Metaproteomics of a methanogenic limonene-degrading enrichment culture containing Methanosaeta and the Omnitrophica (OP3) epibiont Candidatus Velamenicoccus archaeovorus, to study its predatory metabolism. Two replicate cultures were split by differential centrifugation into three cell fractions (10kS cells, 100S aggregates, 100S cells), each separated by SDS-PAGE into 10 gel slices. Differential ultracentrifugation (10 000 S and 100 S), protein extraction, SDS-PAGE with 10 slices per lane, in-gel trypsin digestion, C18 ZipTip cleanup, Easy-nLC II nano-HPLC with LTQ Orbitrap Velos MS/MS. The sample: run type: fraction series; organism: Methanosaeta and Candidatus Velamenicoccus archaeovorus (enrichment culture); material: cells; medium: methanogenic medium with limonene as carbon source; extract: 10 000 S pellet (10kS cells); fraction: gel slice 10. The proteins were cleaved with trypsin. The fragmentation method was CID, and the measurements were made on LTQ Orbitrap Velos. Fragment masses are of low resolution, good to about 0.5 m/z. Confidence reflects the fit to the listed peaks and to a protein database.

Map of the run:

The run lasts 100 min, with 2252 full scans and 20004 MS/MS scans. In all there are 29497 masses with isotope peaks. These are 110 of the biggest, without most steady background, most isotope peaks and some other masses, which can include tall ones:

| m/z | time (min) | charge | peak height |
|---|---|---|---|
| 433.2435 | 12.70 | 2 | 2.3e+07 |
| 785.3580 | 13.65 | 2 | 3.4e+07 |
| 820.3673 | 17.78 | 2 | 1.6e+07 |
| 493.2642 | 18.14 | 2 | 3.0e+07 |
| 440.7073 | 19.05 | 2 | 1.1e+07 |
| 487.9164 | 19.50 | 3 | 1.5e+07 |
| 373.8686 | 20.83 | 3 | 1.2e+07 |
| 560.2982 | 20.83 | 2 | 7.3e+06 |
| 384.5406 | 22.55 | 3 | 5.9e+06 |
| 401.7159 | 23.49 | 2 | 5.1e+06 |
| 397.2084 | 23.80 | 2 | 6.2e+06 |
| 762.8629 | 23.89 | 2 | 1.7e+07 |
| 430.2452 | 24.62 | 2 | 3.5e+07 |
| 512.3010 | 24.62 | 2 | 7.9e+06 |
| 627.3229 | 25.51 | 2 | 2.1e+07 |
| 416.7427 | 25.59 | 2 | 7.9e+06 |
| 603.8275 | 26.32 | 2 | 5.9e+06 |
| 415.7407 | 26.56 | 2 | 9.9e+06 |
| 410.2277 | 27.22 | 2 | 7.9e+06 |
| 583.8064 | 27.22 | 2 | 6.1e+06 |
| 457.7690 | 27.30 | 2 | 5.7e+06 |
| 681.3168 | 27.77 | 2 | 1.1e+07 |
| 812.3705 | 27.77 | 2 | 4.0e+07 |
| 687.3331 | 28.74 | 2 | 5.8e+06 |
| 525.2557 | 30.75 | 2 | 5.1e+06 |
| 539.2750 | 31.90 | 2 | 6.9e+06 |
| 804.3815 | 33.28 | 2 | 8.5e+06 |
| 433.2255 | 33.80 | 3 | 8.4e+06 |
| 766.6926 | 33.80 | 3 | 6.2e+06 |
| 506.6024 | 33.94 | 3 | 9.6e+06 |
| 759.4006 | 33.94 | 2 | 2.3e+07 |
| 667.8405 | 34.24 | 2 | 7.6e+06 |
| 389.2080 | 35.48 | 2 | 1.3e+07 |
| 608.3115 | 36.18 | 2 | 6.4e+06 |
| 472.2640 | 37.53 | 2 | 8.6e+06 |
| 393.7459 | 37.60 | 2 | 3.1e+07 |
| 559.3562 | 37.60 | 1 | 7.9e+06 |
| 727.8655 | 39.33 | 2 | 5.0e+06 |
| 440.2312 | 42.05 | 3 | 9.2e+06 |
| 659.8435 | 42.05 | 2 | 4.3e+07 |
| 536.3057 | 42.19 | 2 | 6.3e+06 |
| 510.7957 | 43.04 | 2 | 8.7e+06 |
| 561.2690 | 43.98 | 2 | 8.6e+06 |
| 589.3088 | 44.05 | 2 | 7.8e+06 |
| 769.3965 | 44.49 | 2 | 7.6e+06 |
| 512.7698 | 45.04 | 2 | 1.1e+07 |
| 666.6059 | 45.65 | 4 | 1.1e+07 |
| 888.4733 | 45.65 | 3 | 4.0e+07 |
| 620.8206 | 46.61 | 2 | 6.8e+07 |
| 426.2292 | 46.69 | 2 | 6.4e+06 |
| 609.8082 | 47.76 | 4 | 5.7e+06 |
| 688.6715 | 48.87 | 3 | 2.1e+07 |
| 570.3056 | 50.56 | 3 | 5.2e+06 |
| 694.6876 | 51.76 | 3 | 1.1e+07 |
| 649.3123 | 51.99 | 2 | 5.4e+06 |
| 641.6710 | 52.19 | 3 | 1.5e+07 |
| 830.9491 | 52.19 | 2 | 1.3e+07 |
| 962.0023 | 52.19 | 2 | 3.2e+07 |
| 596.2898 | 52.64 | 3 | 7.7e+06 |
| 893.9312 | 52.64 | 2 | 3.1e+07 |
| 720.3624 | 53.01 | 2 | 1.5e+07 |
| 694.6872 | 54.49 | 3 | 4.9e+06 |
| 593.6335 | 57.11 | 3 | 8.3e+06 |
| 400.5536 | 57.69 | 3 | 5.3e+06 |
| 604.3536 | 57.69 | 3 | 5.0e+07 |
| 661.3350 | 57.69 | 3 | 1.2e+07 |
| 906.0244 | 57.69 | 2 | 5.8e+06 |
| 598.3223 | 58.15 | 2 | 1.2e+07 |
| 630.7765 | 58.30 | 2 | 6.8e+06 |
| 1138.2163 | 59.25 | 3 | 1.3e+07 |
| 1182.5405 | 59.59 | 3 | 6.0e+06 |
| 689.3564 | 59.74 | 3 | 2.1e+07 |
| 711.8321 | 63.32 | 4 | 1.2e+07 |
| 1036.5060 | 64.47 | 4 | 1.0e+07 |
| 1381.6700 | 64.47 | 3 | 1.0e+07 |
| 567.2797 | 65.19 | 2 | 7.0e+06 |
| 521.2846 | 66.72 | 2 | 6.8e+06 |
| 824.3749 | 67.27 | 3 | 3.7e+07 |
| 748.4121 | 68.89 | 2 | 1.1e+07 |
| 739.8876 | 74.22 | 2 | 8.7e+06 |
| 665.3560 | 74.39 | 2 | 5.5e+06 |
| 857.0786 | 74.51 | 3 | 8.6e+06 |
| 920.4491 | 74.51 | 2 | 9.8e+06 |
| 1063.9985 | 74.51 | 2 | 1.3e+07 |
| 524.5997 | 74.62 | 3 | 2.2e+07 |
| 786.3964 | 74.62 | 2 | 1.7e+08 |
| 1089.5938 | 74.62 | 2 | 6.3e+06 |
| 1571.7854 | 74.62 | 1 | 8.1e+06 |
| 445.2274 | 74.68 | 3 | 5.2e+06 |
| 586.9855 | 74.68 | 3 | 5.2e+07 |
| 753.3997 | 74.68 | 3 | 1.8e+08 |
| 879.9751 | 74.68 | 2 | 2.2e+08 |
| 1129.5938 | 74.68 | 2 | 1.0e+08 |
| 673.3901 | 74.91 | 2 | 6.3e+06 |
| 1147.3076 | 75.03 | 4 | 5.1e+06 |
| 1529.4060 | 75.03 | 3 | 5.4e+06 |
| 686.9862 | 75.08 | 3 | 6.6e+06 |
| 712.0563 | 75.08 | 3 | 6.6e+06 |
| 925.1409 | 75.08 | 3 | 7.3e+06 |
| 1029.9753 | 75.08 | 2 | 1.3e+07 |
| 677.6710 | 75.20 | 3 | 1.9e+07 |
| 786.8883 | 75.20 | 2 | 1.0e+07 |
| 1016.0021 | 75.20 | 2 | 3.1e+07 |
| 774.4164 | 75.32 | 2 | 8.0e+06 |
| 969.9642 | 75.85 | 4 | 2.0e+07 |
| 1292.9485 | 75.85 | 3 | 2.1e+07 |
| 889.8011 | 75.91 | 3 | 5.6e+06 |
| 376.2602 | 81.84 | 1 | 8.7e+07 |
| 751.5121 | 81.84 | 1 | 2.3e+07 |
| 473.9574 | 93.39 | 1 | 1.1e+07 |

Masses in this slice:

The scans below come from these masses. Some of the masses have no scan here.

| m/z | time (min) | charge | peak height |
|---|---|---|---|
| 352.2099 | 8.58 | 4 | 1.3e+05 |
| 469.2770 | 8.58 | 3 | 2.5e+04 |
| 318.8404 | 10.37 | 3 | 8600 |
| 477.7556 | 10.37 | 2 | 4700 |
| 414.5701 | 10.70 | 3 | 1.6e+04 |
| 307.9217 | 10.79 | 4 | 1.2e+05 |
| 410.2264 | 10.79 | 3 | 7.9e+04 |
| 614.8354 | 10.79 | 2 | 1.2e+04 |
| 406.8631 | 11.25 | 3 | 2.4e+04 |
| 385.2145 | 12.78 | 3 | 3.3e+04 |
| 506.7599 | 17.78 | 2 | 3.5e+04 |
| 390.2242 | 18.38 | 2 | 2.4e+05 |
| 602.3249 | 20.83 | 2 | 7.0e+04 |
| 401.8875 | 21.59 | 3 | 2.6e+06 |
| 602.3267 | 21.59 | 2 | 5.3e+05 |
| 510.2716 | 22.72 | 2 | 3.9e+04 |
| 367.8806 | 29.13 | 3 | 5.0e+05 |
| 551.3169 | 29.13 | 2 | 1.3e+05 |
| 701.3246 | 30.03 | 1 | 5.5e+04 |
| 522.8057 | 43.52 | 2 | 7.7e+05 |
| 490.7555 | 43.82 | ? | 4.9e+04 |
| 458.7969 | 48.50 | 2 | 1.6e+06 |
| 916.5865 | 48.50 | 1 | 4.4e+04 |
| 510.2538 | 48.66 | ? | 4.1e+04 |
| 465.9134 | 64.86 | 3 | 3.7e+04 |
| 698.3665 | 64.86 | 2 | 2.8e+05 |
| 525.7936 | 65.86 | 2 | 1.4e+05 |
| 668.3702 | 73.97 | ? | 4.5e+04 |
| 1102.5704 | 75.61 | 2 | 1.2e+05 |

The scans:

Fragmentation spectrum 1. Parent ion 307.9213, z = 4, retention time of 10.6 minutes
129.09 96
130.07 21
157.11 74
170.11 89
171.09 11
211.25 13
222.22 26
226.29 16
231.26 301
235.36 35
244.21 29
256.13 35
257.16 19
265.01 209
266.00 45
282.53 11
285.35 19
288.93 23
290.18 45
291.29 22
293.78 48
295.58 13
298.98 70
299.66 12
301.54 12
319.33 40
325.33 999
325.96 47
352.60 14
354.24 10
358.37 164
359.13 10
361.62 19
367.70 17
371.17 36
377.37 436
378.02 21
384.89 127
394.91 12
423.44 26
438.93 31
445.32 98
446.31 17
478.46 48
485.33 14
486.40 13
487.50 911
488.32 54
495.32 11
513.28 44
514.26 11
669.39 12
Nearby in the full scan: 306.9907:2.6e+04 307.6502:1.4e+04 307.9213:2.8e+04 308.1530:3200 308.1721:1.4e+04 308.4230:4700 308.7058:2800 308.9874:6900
Top hit: VGVPGDKDASRK
ID confidence: 99%
Assigned peaks:
231.26,y4^2
438.93,y8^2
487.50,y9^2
325.33,y9^3
358.37,y10^3
377.37,y11^3
157.11,b2
256.13,b3
384.89,b8^2
129.09,a2 or y1-H2O

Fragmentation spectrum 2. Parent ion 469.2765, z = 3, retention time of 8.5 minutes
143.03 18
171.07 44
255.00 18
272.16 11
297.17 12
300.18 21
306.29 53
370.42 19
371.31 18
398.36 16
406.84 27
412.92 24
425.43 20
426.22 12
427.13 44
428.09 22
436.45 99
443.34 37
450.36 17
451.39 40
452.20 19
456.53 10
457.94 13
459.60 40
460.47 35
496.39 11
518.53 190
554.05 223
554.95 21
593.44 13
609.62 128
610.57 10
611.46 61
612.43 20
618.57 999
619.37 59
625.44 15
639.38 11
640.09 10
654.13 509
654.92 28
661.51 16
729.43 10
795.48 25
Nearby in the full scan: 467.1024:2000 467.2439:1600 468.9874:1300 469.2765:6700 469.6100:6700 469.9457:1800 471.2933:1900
Top hit: VAEAPAKKPAPAAGK
ID confidence: 99%
Assigned peaks:
443.34,y5
611.46,y7
306.29,y7^2
518.53,y11^2
554.05,y12^2
618.57,y13^2
654.13,y14^2
436.45,y14^3
171.07,b2
300.18,b3
795.48,b8
609.62,y13-H2O^2
612.43,y7 13C

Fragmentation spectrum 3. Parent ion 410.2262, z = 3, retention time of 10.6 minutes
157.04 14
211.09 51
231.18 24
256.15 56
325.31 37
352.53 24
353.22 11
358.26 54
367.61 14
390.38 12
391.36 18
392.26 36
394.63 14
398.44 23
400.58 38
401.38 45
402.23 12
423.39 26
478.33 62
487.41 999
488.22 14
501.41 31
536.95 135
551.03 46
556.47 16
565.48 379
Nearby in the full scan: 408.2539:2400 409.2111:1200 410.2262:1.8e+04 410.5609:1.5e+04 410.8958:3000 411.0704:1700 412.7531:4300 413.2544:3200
The same neutral mass as scan 1, in a different charge state and at about the same time. Recurring here: scan 1's b3, y4^2 and y9^2.
Top hit: VGVPGDKDASRK
ID confidence: 99%
Assigned peaks:
231.18,y4^2
487.41,y9^2
536.95,y10^2
565.48,y11^2
256.15,b3
392.26,b5-H2O

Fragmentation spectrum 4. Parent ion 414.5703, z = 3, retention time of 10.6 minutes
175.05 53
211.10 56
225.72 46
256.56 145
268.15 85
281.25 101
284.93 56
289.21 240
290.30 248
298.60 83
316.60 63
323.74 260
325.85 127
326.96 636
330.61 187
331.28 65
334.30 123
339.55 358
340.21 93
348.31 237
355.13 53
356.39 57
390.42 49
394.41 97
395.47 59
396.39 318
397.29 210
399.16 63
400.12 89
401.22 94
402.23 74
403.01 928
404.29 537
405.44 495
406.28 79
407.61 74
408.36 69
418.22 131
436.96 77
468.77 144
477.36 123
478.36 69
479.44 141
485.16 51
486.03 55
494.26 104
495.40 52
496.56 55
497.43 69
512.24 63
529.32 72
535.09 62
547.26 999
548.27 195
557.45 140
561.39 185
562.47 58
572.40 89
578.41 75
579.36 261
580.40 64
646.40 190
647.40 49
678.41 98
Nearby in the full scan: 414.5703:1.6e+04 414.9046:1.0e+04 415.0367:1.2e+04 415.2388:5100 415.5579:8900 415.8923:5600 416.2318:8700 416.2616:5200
Top hit: KRPLTVEENR
ID confidence: 99%
Assigned peaks:
175.05,y1
289.21,y2
418.22,y3
547.26,y4
646.40,y5
323.74,y5^2
479.44,y8^2
557.45,y9^2
298.60,b5^2
348.31,b6^2
400.12,y3-H2O
401.22,y3-NH3
529.32,y4-H2O
268.15,b2-NH3
477.36,b8^2 or b4-H2O
548.27,y4 13C
647.40,y5 13C

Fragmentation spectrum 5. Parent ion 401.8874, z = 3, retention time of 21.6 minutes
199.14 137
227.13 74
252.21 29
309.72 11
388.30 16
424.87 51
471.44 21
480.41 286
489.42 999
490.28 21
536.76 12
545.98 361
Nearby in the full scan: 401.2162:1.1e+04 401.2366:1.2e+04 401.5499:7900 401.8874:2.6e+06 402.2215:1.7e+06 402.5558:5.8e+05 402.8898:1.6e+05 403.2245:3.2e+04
Top hit: IIETEDDKKL
ID confidence: 99%
Assigned peaks:
388.30,y3
252.21,y4^2
424.87,y7^2
489.42,y8^2
545.98,y9^2
227.13,b2
480.41,y8-H2O^2
199.14,a2

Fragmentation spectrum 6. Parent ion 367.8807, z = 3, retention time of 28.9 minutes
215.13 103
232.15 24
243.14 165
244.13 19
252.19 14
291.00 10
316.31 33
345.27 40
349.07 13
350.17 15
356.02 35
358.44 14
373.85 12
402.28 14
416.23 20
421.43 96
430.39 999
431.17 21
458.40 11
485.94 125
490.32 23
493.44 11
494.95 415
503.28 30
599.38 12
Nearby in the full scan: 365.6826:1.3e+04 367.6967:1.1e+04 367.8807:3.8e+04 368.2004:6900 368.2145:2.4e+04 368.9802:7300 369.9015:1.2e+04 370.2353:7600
Top hit: IEIDKSAIGR
ID confidence: 99%
Assigned peaks:
232.15,y2
345.27,y3
503.28,y5
316.31,y6^2
430.39,y8^2
494.95,y9^2
243.14,b2
599.38,b5
421.43,y8-H2O^2
485.94,y9-H2O^2
215.13,a2 or y2-NH3

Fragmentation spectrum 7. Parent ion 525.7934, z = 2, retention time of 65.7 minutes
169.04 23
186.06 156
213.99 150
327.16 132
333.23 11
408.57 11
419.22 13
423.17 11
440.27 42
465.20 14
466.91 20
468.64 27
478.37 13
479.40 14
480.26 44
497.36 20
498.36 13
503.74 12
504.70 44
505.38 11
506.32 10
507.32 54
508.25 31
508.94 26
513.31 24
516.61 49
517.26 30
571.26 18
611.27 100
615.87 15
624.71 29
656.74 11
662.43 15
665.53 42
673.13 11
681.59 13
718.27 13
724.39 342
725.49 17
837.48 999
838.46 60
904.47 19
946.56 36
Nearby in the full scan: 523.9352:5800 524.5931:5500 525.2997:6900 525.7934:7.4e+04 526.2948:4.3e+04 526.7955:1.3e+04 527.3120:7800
Top hit: NVIIMFWK
ID confidence: 99%
Assigned peaks:
480.26,y3
611.27,y4
724.39,y5
837.48,y6
213.99,b2
327.16,b3
440.27,b4
904.47,b7
186.06,a2
725.49,y5 13C
838.46,y6 13C

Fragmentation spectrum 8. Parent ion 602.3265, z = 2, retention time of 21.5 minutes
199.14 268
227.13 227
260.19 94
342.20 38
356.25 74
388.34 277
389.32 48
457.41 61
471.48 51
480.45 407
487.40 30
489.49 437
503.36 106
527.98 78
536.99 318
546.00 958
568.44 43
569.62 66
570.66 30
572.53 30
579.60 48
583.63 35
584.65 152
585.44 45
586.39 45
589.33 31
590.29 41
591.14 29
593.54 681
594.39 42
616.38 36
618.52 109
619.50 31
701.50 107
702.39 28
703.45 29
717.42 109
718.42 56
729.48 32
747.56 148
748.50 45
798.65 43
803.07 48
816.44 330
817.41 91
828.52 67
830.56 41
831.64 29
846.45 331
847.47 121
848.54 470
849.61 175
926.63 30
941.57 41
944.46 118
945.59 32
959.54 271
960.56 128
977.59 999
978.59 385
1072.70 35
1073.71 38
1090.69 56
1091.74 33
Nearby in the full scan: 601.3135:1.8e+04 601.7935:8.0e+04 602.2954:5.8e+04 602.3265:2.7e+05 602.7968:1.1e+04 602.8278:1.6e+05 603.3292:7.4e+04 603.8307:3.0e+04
Same neutral mass as scan 5, in a different charge state and at about the same time. Recurring here: that scan's b2, y3, y8^2 and y9^2.
Top hit: IIETEDDKKL
ID confidence: 99%
Assigned peaks:
260.19,y2
388.34,y3
503.36,y4
618.52,y5
747.56,y6
848.54,y7
977.59,y8
489.49,y8^2
1090.69,y9
546.00,y9^2
227.13,b2
356.25,b3
457.41,b4
586.39,b5
701.50,b6
816.44,b7
944.46,b8
729.48,y6-H2O
830.56,y7-H2O
959.54,y8-H2O
1073.71,y9-NH3
568.44,b5-H2O
926.63,b8-H2O
199.14,a2
536.99,b9^2 or y9-H2O^2
593.54,prec-H2O^2
389.32,y3 13C
619.50,y5 13C
702.39,b6 13C
748.50,y6 13C
817.41,b7 13C
849.61,y7 13C
945.59,b8 13C
960.56,y8-H2O 13C
978.59,y8 13C
1091.74,y9 13C

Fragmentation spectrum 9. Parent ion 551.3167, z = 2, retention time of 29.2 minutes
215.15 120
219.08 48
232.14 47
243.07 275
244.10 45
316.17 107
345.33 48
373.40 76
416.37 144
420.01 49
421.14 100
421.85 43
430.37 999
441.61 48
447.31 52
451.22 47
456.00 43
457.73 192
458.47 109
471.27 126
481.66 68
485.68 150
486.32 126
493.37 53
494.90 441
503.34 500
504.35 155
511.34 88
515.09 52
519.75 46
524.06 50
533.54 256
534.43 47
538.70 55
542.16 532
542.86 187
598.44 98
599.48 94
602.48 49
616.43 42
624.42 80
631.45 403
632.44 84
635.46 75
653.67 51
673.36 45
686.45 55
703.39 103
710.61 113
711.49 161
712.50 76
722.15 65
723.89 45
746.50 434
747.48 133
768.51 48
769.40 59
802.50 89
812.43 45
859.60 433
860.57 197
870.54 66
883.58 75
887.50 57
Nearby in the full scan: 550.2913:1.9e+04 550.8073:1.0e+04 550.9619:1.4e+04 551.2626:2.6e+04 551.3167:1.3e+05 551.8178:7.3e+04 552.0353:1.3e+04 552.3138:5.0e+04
The same neutral mass as scan 6, in a different charge state and at about the same time. Recurring here: that scan's b2, y2, y3, y5, y6^2, y8^2 and y9^2.
Top hit: IEIDKSAIGR
ID confidence: 99%
Assigned peaks:
232.14,y2
345.33,y3
416.37,y4
503.34,y5
631.45,y6
316.17,y6^2
746.50,y7
859.60,y8
430.37,y8^2
494.90,y9^2
243.07,b2
471.27,b4
686.45,b6
870.54,b8
215.15,a2 or y2-NH3
542.16,prec-H2O^2
504.35,y5 13C
632.44,y6 13C
747.48,y7 13C
860.57,y8 13C

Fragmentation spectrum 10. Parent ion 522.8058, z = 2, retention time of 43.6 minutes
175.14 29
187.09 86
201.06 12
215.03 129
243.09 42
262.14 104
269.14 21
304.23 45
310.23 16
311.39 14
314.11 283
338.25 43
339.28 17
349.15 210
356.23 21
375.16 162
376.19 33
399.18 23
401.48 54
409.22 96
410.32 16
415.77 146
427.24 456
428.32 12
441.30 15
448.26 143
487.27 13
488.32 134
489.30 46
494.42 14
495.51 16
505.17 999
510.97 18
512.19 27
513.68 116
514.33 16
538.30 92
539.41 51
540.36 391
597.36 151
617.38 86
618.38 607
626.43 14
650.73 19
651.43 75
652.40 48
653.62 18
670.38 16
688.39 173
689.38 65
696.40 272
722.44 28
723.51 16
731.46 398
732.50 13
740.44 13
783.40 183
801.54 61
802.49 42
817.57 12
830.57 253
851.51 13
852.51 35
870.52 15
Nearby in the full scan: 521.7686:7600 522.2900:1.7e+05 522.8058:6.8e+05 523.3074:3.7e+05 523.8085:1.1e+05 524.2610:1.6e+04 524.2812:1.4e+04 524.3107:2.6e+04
Top hit: DVVIIGVSSR
ID confidence: 99%
Assigned peaks:
175.14,y1
262.14,y2
349.15,y3
448.26,y4
505.17,y5
618.38,y6
731.46,y7
830.57,y8
415.77,y8^2
215.03,b2
314.11,b3
427.24,b4
540.36,b5
597.36,b6
696.40,b7
783.40,b8
870.52,b9
488.32,y5-NH3
409.22,b4-H2O
852.51,b9-H2O
187.09,a2
399.18,a4
513.68,prec-H2O^2
410.32,b4-H2O 13C
428.32,b4 13C
489.30,y5-NH3 13C
732.50,y7 13C

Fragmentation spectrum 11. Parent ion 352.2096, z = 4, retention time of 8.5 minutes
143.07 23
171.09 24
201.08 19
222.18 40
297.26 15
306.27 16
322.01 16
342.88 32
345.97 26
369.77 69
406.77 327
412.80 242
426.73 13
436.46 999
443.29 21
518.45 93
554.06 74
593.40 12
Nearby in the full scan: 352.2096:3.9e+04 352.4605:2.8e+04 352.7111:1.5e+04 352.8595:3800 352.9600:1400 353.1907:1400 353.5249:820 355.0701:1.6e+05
The same neutral mass as scan 2, in a different charge state and at about the same time. Recurring here: that scan's b2, y5, y11^2, y12^2 and y14^3.
Top hit: VAEAPAKKPAPAAGK
ID confidence: 99%
Assigned peaks:
443.29,y5
222.18,y5^2
518.45,y11^2
554.06,y12^2
369.77,y12^3
412.80,y13^3
436.46,y14^3
171.09,b2
406.77,y13-H2O^3
143.07,a2

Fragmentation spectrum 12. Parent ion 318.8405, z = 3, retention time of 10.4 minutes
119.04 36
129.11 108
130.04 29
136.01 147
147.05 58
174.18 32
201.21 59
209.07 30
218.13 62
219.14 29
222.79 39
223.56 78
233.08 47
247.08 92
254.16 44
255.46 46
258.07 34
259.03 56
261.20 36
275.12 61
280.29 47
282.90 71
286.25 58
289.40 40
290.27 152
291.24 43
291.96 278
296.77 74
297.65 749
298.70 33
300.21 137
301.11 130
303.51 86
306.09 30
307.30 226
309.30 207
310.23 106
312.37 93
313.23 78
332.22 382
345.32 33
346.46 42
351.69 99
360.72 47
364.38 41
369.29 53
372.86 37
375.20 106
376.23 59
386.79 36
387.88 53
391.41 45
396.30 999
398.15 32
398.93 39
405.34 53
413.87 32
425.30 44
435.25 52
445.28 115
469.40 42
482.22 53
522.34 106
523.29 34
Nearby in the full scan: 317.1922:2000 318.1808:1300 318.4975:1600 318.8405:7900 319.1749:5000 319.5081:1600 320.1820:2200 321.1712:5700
Top hit: YKAM(+15.99)LNAK
ID confidence: 99%
Assigned peaks:
218.13,y2
332.22,y3
445.28,y4
396.30,y7^2
291.96,b2
312.37,b5^2
129.11,y1-H2O
136.01,imm Y

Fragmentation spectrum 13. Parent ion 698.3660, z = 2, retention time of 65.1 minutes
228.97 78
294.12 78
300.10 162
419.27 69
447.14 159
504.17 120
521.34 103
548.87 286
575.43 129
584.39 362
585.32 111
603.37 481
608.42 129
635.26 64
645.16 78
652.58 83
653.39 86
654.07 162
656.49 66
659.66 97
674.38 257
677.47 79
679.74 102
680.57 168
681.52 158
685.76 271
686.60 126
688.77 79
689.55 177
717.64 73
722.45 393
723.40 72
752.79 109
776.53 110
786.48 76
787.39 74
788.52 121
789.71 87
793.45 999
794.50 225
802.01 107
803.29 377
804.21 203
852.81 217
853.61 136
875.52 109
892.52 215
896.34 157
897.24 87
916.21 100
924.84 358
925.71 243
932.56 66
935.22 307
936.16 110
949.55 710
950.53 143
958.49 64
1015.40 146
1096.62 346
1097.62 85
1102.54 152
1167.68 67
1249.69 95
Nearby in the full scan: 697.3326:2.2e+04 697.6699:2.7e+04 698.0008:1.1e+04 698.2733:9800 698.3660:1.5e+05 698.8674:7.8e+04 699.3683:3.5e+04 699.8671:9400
Top hit: DLAFGVANSNLFK
ID confidence: 99%
Assigned peaks:
294.12,y2
521.34,y4
608.42,y5
722.45,y6
793.45,y7
892.52,y8
949.55,y9
1096.62,y10
548.87,y10^2
1167.68,y11
584.39,y11^2
300.10,b3
504.17,b5
603.37,b6
674.38,b7
788.52,b8
1102.54,b11
1249.69,b12
932.56,y9-NH3
656.49,b7-H2O
419.27,a4
447.14,b4 or y8^2
875.52,b9 or y8-NH3
689.55,prec-H2O^2
723.40,y6 13C
794.50,y7 13C
950.53,y9 13C
1097.62,y10 13C

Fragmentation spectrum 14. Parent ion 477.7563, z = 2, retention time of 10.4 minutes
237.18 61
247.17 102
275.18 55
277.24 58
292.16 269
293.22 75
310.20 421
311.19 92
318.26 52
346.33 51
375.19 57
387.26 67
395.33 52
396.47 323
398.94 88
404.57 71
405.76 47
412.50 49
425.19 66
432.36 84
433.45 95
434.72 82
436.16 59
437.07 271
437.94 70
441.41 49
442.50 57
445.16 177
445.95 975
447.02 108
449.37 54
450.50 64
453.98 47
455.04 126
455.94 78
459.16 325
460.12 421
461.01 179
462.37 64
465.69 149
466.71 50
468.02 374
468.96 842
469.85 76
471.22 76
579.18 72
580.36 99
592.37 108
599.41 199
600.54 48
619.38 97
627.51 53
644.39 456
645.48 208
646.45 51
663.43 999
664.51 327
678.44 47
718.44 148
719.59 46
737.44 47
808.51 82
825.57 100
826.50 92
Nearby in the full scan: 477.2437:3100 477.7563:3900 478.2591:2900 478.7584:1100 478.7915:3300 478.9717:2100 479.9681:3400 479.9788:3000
Same neutral mass as scan 12, at another charge and at about the same time. Recurring here: that scan's b2, y4 and y7^2.
Top hit: YKAM(+15.99)LNAK
ID confidence: 99%
Assigned peaks:
445.16,y4
592.37,y5
663.43,y6
396.47,y7^2
292.16,b2
737.44,b6
808.51,b7
275.18,b2-NH3
346.33,b3-NH3
468.96,prec-H2O^2
664.51,y6 13C

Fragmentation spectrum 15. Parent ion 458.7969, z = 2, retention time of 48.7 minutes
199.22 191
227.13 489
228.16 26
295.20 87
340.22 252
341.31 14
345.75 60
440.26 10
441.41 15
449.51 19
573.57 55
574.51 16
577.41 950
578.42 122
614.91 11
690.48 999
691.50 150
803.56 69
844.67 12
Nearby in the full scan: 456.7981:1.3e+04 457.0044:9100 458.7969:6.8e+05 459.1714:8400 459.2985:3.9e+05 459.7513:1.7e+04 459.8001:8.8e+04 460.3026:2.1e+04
Top hit: ILIPGYLK
ID confidence: 90%
Assigned peaks:
577.41,y5
690.48,y6
345.75,y6^2
803.56,y7
227.13,b2
340.22,b3
199.22,a2
578.42,y5 13C
691.50,y6 13C

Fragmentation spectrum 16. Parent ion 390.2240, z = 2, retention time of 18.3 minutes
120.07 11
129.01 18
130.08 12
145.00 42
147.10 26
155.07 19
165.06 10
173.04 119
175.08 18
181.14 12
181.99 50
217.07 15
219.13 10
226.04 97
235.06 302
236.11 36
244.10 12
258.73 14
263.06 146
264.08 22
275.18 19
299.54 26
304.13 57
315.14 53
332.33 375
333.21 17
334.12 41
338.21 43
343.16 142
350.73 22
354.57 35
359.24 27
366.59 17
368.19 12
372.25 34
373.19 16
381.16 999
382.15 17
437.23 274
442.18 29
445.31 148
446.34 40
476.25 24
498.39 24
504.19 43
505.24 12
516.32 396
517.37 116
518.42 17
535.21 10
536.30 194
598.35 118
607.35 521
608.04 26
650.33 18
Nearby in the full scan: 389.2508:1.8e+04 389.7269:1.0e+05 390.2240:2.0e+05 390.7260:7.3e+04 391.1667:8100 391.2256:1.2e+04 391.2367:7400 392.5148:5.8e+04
Top hit: ATAVVRY
ID confidence: 99%
Assigned peaks:
181.99,y1
338.21,y2
437.23,y3
536.30,y4
607.35,y5
304.13,y5^2
173.04,b2
343.16,b4
442.18,b5
598.35,b6
226.04,b3-H2O
145.00,a2
315.14,a4
381.16,prec-H2O^2

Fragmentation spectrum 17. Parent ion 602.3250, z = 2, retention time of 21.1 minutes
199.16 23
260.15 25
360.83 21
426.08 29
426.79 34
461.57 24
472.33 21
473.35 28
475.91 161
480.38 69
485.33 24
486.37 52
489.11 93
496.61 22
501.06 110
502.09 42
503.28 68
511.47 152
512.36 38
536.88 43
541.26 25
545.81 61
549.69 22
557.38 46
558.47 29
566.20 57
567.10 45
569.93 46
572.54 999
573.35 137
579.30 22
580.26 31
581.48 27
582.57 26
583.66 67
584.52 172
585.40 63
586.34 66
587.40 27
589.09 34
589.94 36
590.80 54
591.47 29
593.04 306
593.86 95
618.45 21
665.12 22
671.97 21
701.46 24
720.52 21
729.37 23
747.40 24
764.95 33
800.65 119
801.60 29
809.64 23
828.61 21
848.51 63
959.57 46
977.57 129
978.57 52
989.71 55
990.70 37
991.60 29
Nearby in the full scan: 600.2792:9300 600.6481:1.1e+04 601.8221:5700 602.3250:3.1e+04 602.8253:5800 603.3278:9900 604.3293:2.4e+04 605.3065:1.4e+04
Same precursor as scan 8 and at about the same time. The peaks in common include that scan's b6, y2, y4, y5, y6, y7, y8 and y8^2.
Top hit: IIETEDDKKL
ID confidence: 99%
Assigned peaks:
260.15,y2
503.28,y4
618.45,y5
747.40,y6
848.51,y7
977.57,y8
489.11,y8^2
586.34,b5
701.46,b6
485.33,y4-H2O
486.37,y4-NH3
729.37,y6-H2O
959.57,y8-H2O
199.16,a2
593.04,prec-H2O^2
587.40,b5 13C
978.57,y8 13C

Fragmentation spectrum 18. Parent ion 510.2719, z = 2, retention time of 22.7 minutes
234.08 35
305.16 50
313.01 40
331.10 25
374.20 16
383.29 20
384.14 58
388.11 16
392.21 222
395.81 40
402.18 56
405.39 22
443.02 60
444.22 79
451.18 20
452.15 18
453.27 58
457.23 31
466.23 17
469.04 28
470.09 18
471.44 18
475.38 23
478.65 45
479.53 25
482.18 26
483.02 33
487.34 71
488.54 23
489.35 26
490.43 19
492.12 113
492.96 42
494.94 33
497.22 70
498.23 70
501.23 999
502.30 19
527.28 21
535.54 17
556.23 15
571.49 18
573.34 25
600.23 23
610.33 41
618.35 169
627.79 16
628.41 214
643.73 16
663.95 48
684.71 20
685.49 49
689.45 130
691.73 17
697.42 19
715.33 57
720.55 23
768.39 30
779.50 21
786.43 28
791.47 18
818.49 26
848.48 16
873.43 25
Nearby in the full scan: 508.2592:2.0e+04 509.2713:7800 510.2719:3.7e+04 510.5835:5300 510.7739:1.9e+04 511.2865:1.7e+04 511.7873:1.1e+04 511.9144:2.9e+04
Top hit: GGSEAILSASK
ID confidence: 99%
Assigned peaks:
234.08,y2
305.16,y3
392.21,y4
618.35,y6
689.45,y7
818.49,y8
453.27,y9^2
331.10,b4
402.18,b5
628.41,b7
715.33,b8
786.43,b9
873.43,b10
313.01,b4-H2O
384.14,b5-H2O
497.22,b6-H2O
610.33,b7-H2O
768.39,b9-H2O
501.23,prec-H2O^2

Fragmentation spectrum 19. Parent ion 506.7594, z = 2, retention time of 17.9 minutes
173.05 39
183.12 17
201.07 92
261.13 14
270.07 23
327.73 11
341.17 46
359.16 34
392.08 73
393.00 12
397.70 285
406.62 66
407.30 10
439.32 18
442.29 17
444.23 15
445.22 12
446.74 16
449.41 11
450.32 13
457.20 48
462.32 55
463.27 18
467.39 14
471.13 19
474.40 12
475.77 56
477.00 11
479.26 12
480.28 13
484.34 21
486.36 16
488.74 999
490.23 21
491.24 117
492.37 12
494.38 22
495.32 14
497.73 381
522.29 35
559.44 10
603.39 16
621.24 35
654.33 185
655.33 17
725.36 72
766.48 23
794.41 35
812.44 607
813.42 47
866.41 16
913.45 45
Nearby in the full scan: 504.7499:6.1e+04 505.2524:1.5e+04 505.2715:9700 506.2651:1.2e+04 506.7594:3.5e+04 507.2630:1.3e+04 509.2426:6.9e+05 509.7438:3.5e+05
Top hit: VTSAYVC(+71.04)AK
ID confidence: 99%
Assigned peaks:
392.08,y3
491.24,y4
654.33,y5
725.36,y6
812.44,y7
406.62,y7^2
913.45,y8
457.20,y8^2
201.07,b2
359.16,b4
522.29,b5
621.24,b6
794.41,y7-H2O
397.70,y7-H2O^2
270.07,b3-H2O
341.17,b4-H2O
173.05,a2
497.73,prec-H2O^2
393.00,y3 13C
492.37,y4 13C
655.33,y5 13C
813.42,y7 13C

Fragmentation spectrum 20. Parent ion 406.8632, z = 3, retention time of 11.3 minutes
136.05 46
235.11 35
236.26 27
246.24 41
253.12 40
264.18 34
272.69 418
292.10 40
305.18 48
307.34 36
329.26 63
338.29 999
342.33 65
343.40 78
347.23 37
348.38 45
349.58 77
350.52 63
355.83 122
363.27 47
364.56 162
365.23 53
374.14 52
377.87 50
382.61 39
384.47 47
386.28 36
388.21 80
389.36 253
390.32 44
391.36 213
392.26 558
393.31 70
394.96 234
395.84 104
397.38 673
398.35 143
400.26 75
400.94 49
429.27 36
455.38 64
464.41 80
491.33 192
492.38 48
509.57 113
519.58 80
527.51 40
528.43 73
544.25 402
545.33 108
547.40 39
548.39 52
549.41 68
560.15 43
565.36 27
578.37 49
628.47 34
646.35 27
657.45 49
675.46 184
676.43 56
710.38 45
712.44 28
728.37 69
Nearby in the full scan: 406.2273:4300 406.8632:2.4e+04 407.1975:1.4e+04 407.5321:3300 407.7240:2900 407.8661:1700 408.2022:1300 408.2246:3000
Top hit: YQHDPSVSASK
ID confidence: 99%
Assigned peaks:
305.18,y3
392.26,y4
491.33,y5
246.24,y5^2
578.37,y6
675.46,y7
338.29,y7^2
464.41,y9^2
292.10,b2
429.27,b3
544.25,b4
272.69,b4^2
728.37,b6
364.56,b6^2
355.83,b6-H2O^2
264.18,a2
393.31,y4 13C
492.38,y5 13C
545.33,b4 13C
676.43,y7 13C

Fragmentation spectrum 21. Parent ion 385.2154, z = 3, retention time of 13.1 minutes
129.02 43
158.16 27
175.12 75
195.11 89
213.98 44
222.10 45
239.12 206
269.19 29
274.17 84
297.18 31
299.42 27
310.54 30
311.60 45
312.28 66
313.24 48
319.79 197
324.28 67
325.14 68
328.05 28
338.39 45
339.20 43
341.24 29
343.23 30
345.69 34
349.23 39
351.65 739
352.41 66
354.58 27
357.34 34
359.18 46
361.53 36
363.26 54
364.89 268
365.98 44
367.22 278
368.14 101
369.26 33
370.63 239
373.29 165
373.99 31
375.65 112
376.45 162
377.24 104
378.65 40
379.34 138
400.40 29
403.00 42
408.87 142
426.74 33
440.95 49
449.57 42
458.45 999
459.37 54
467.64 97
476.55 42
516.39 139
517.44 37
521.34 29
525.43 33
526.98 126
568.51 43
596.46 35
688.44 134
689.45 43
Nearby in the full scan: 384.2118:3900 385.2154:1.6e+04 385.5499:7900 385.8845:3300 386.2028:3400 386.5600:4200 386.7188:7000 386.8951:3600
Top hit: THVKGDELVR
ID confidence: 99%
Assigned peaks:
175.12,y1
274.17,y2
516.39,y4
688.44,y6
408.87,y7^2
458.45,y8^2
526.98,y9^2
351.65,y9^3
239.12,b2
319.79,b6^2
375.65,b7-NH3^2 or b7-H2O^2
379.34,prec-H2O^3
517.44,y4 13C
689.45,y6 13C

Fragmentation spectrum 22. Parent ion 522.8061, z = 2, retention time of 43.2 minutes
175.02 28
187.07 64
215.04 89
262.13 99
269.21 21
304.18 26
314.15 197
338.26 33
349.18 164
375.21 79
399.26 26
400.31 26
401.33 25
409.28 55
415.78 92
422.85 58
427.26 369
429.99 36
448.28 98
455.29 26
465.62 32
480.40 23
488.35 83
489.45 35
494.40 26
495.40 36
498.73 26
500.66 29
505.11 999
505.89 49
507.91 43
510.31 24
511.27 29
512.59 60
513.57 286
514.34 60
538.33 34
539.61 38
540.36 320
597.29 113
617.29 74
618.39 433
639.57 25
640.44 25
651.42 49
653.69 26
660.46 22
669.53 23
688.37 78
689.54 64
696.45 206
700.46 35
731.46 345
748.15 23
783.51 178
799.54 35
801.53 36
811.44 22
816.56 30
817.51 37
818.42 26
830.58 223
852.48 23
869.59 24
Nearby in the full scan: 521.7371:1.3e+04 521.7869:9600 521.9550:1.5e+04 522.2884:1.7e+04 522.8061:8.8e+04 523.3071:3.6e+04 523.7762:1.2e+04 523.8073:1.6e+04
The same precursor as scan 10 and at about the same time. Shared peaks include that scan's y2, y3, y4, y5, y6, y7, y8 and y8^2.
Top hit: DVVIIGVSSR
ID confidence: 99%
Assigned peaks:
262.13,y2
349.18,y3
448.28,y4
505.11,y5
618.39,y6
731.46,y7
830.58,y8
415.78,y8^2
215.04,b2
314.15,b3
427.26,b4
540.36,b5
597.29,b6
696.45,b7
783.51,b8
488.35,y5-NH3
409.28,b4-H2O
852.48,b9-H2O
187.07,a2
399.26,a4
513.57,prec-H2O^2
489.45,y5-NH3 13C

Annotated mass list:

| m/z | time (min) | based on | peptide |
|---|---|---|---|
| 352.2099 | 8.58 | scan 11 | VAEAPAKKPAPAAGK |
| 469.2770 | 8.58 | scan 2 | VAEAPAKKPAPAAGK |
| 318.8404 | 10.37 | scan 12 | YKAM(+15.99)LNAK |
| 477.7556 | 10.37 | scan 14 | YKAM(+15.99)LNAK |
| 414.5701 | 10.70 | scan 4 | KRPLTVEENR |
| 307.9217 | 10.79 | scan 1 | VGVPGDKDASRK |
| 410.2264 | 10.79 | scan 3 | VGVPGDKDASRK |
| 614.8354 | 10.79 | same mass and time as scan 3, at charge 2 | VGVPGDKDASRK |
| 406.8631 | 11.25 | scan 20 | YQHDPSVSASK |
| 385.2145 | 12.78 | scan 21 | THVKGDELVR |
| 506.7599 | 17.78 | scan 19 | VTSAYVC(+71.04)AK |
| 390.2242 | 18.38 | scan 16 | ATAVVRY |
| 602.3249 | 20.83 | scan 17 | IIETEDDKKL |
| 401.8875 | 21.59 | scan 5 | IIETEDDKKL |
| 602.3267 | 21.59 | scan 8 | IIETEDDKKL |
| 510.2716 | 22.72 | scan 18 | GGSEAILSASK |
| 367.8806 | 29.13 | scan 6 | IEIDKSAIGR |
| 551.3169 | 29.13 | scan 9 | IEIDKSAIGR |
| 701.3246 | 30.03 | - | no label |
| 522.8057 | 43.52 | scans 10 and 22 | DVVIIGVSSR |
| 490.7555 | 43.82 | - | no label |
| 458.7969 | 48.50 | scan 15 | ILIPGYLK |
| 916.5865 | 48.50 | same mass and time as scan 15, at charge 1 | ILIPGYLK |
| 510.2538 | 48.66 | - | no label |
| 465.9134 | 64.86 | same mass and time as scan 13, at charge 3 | DLAFGVANSNLFK |
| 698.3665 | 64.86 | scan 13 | DLAFGVANSNLFK |
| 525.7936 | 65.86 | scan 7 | NVIIMFWK |
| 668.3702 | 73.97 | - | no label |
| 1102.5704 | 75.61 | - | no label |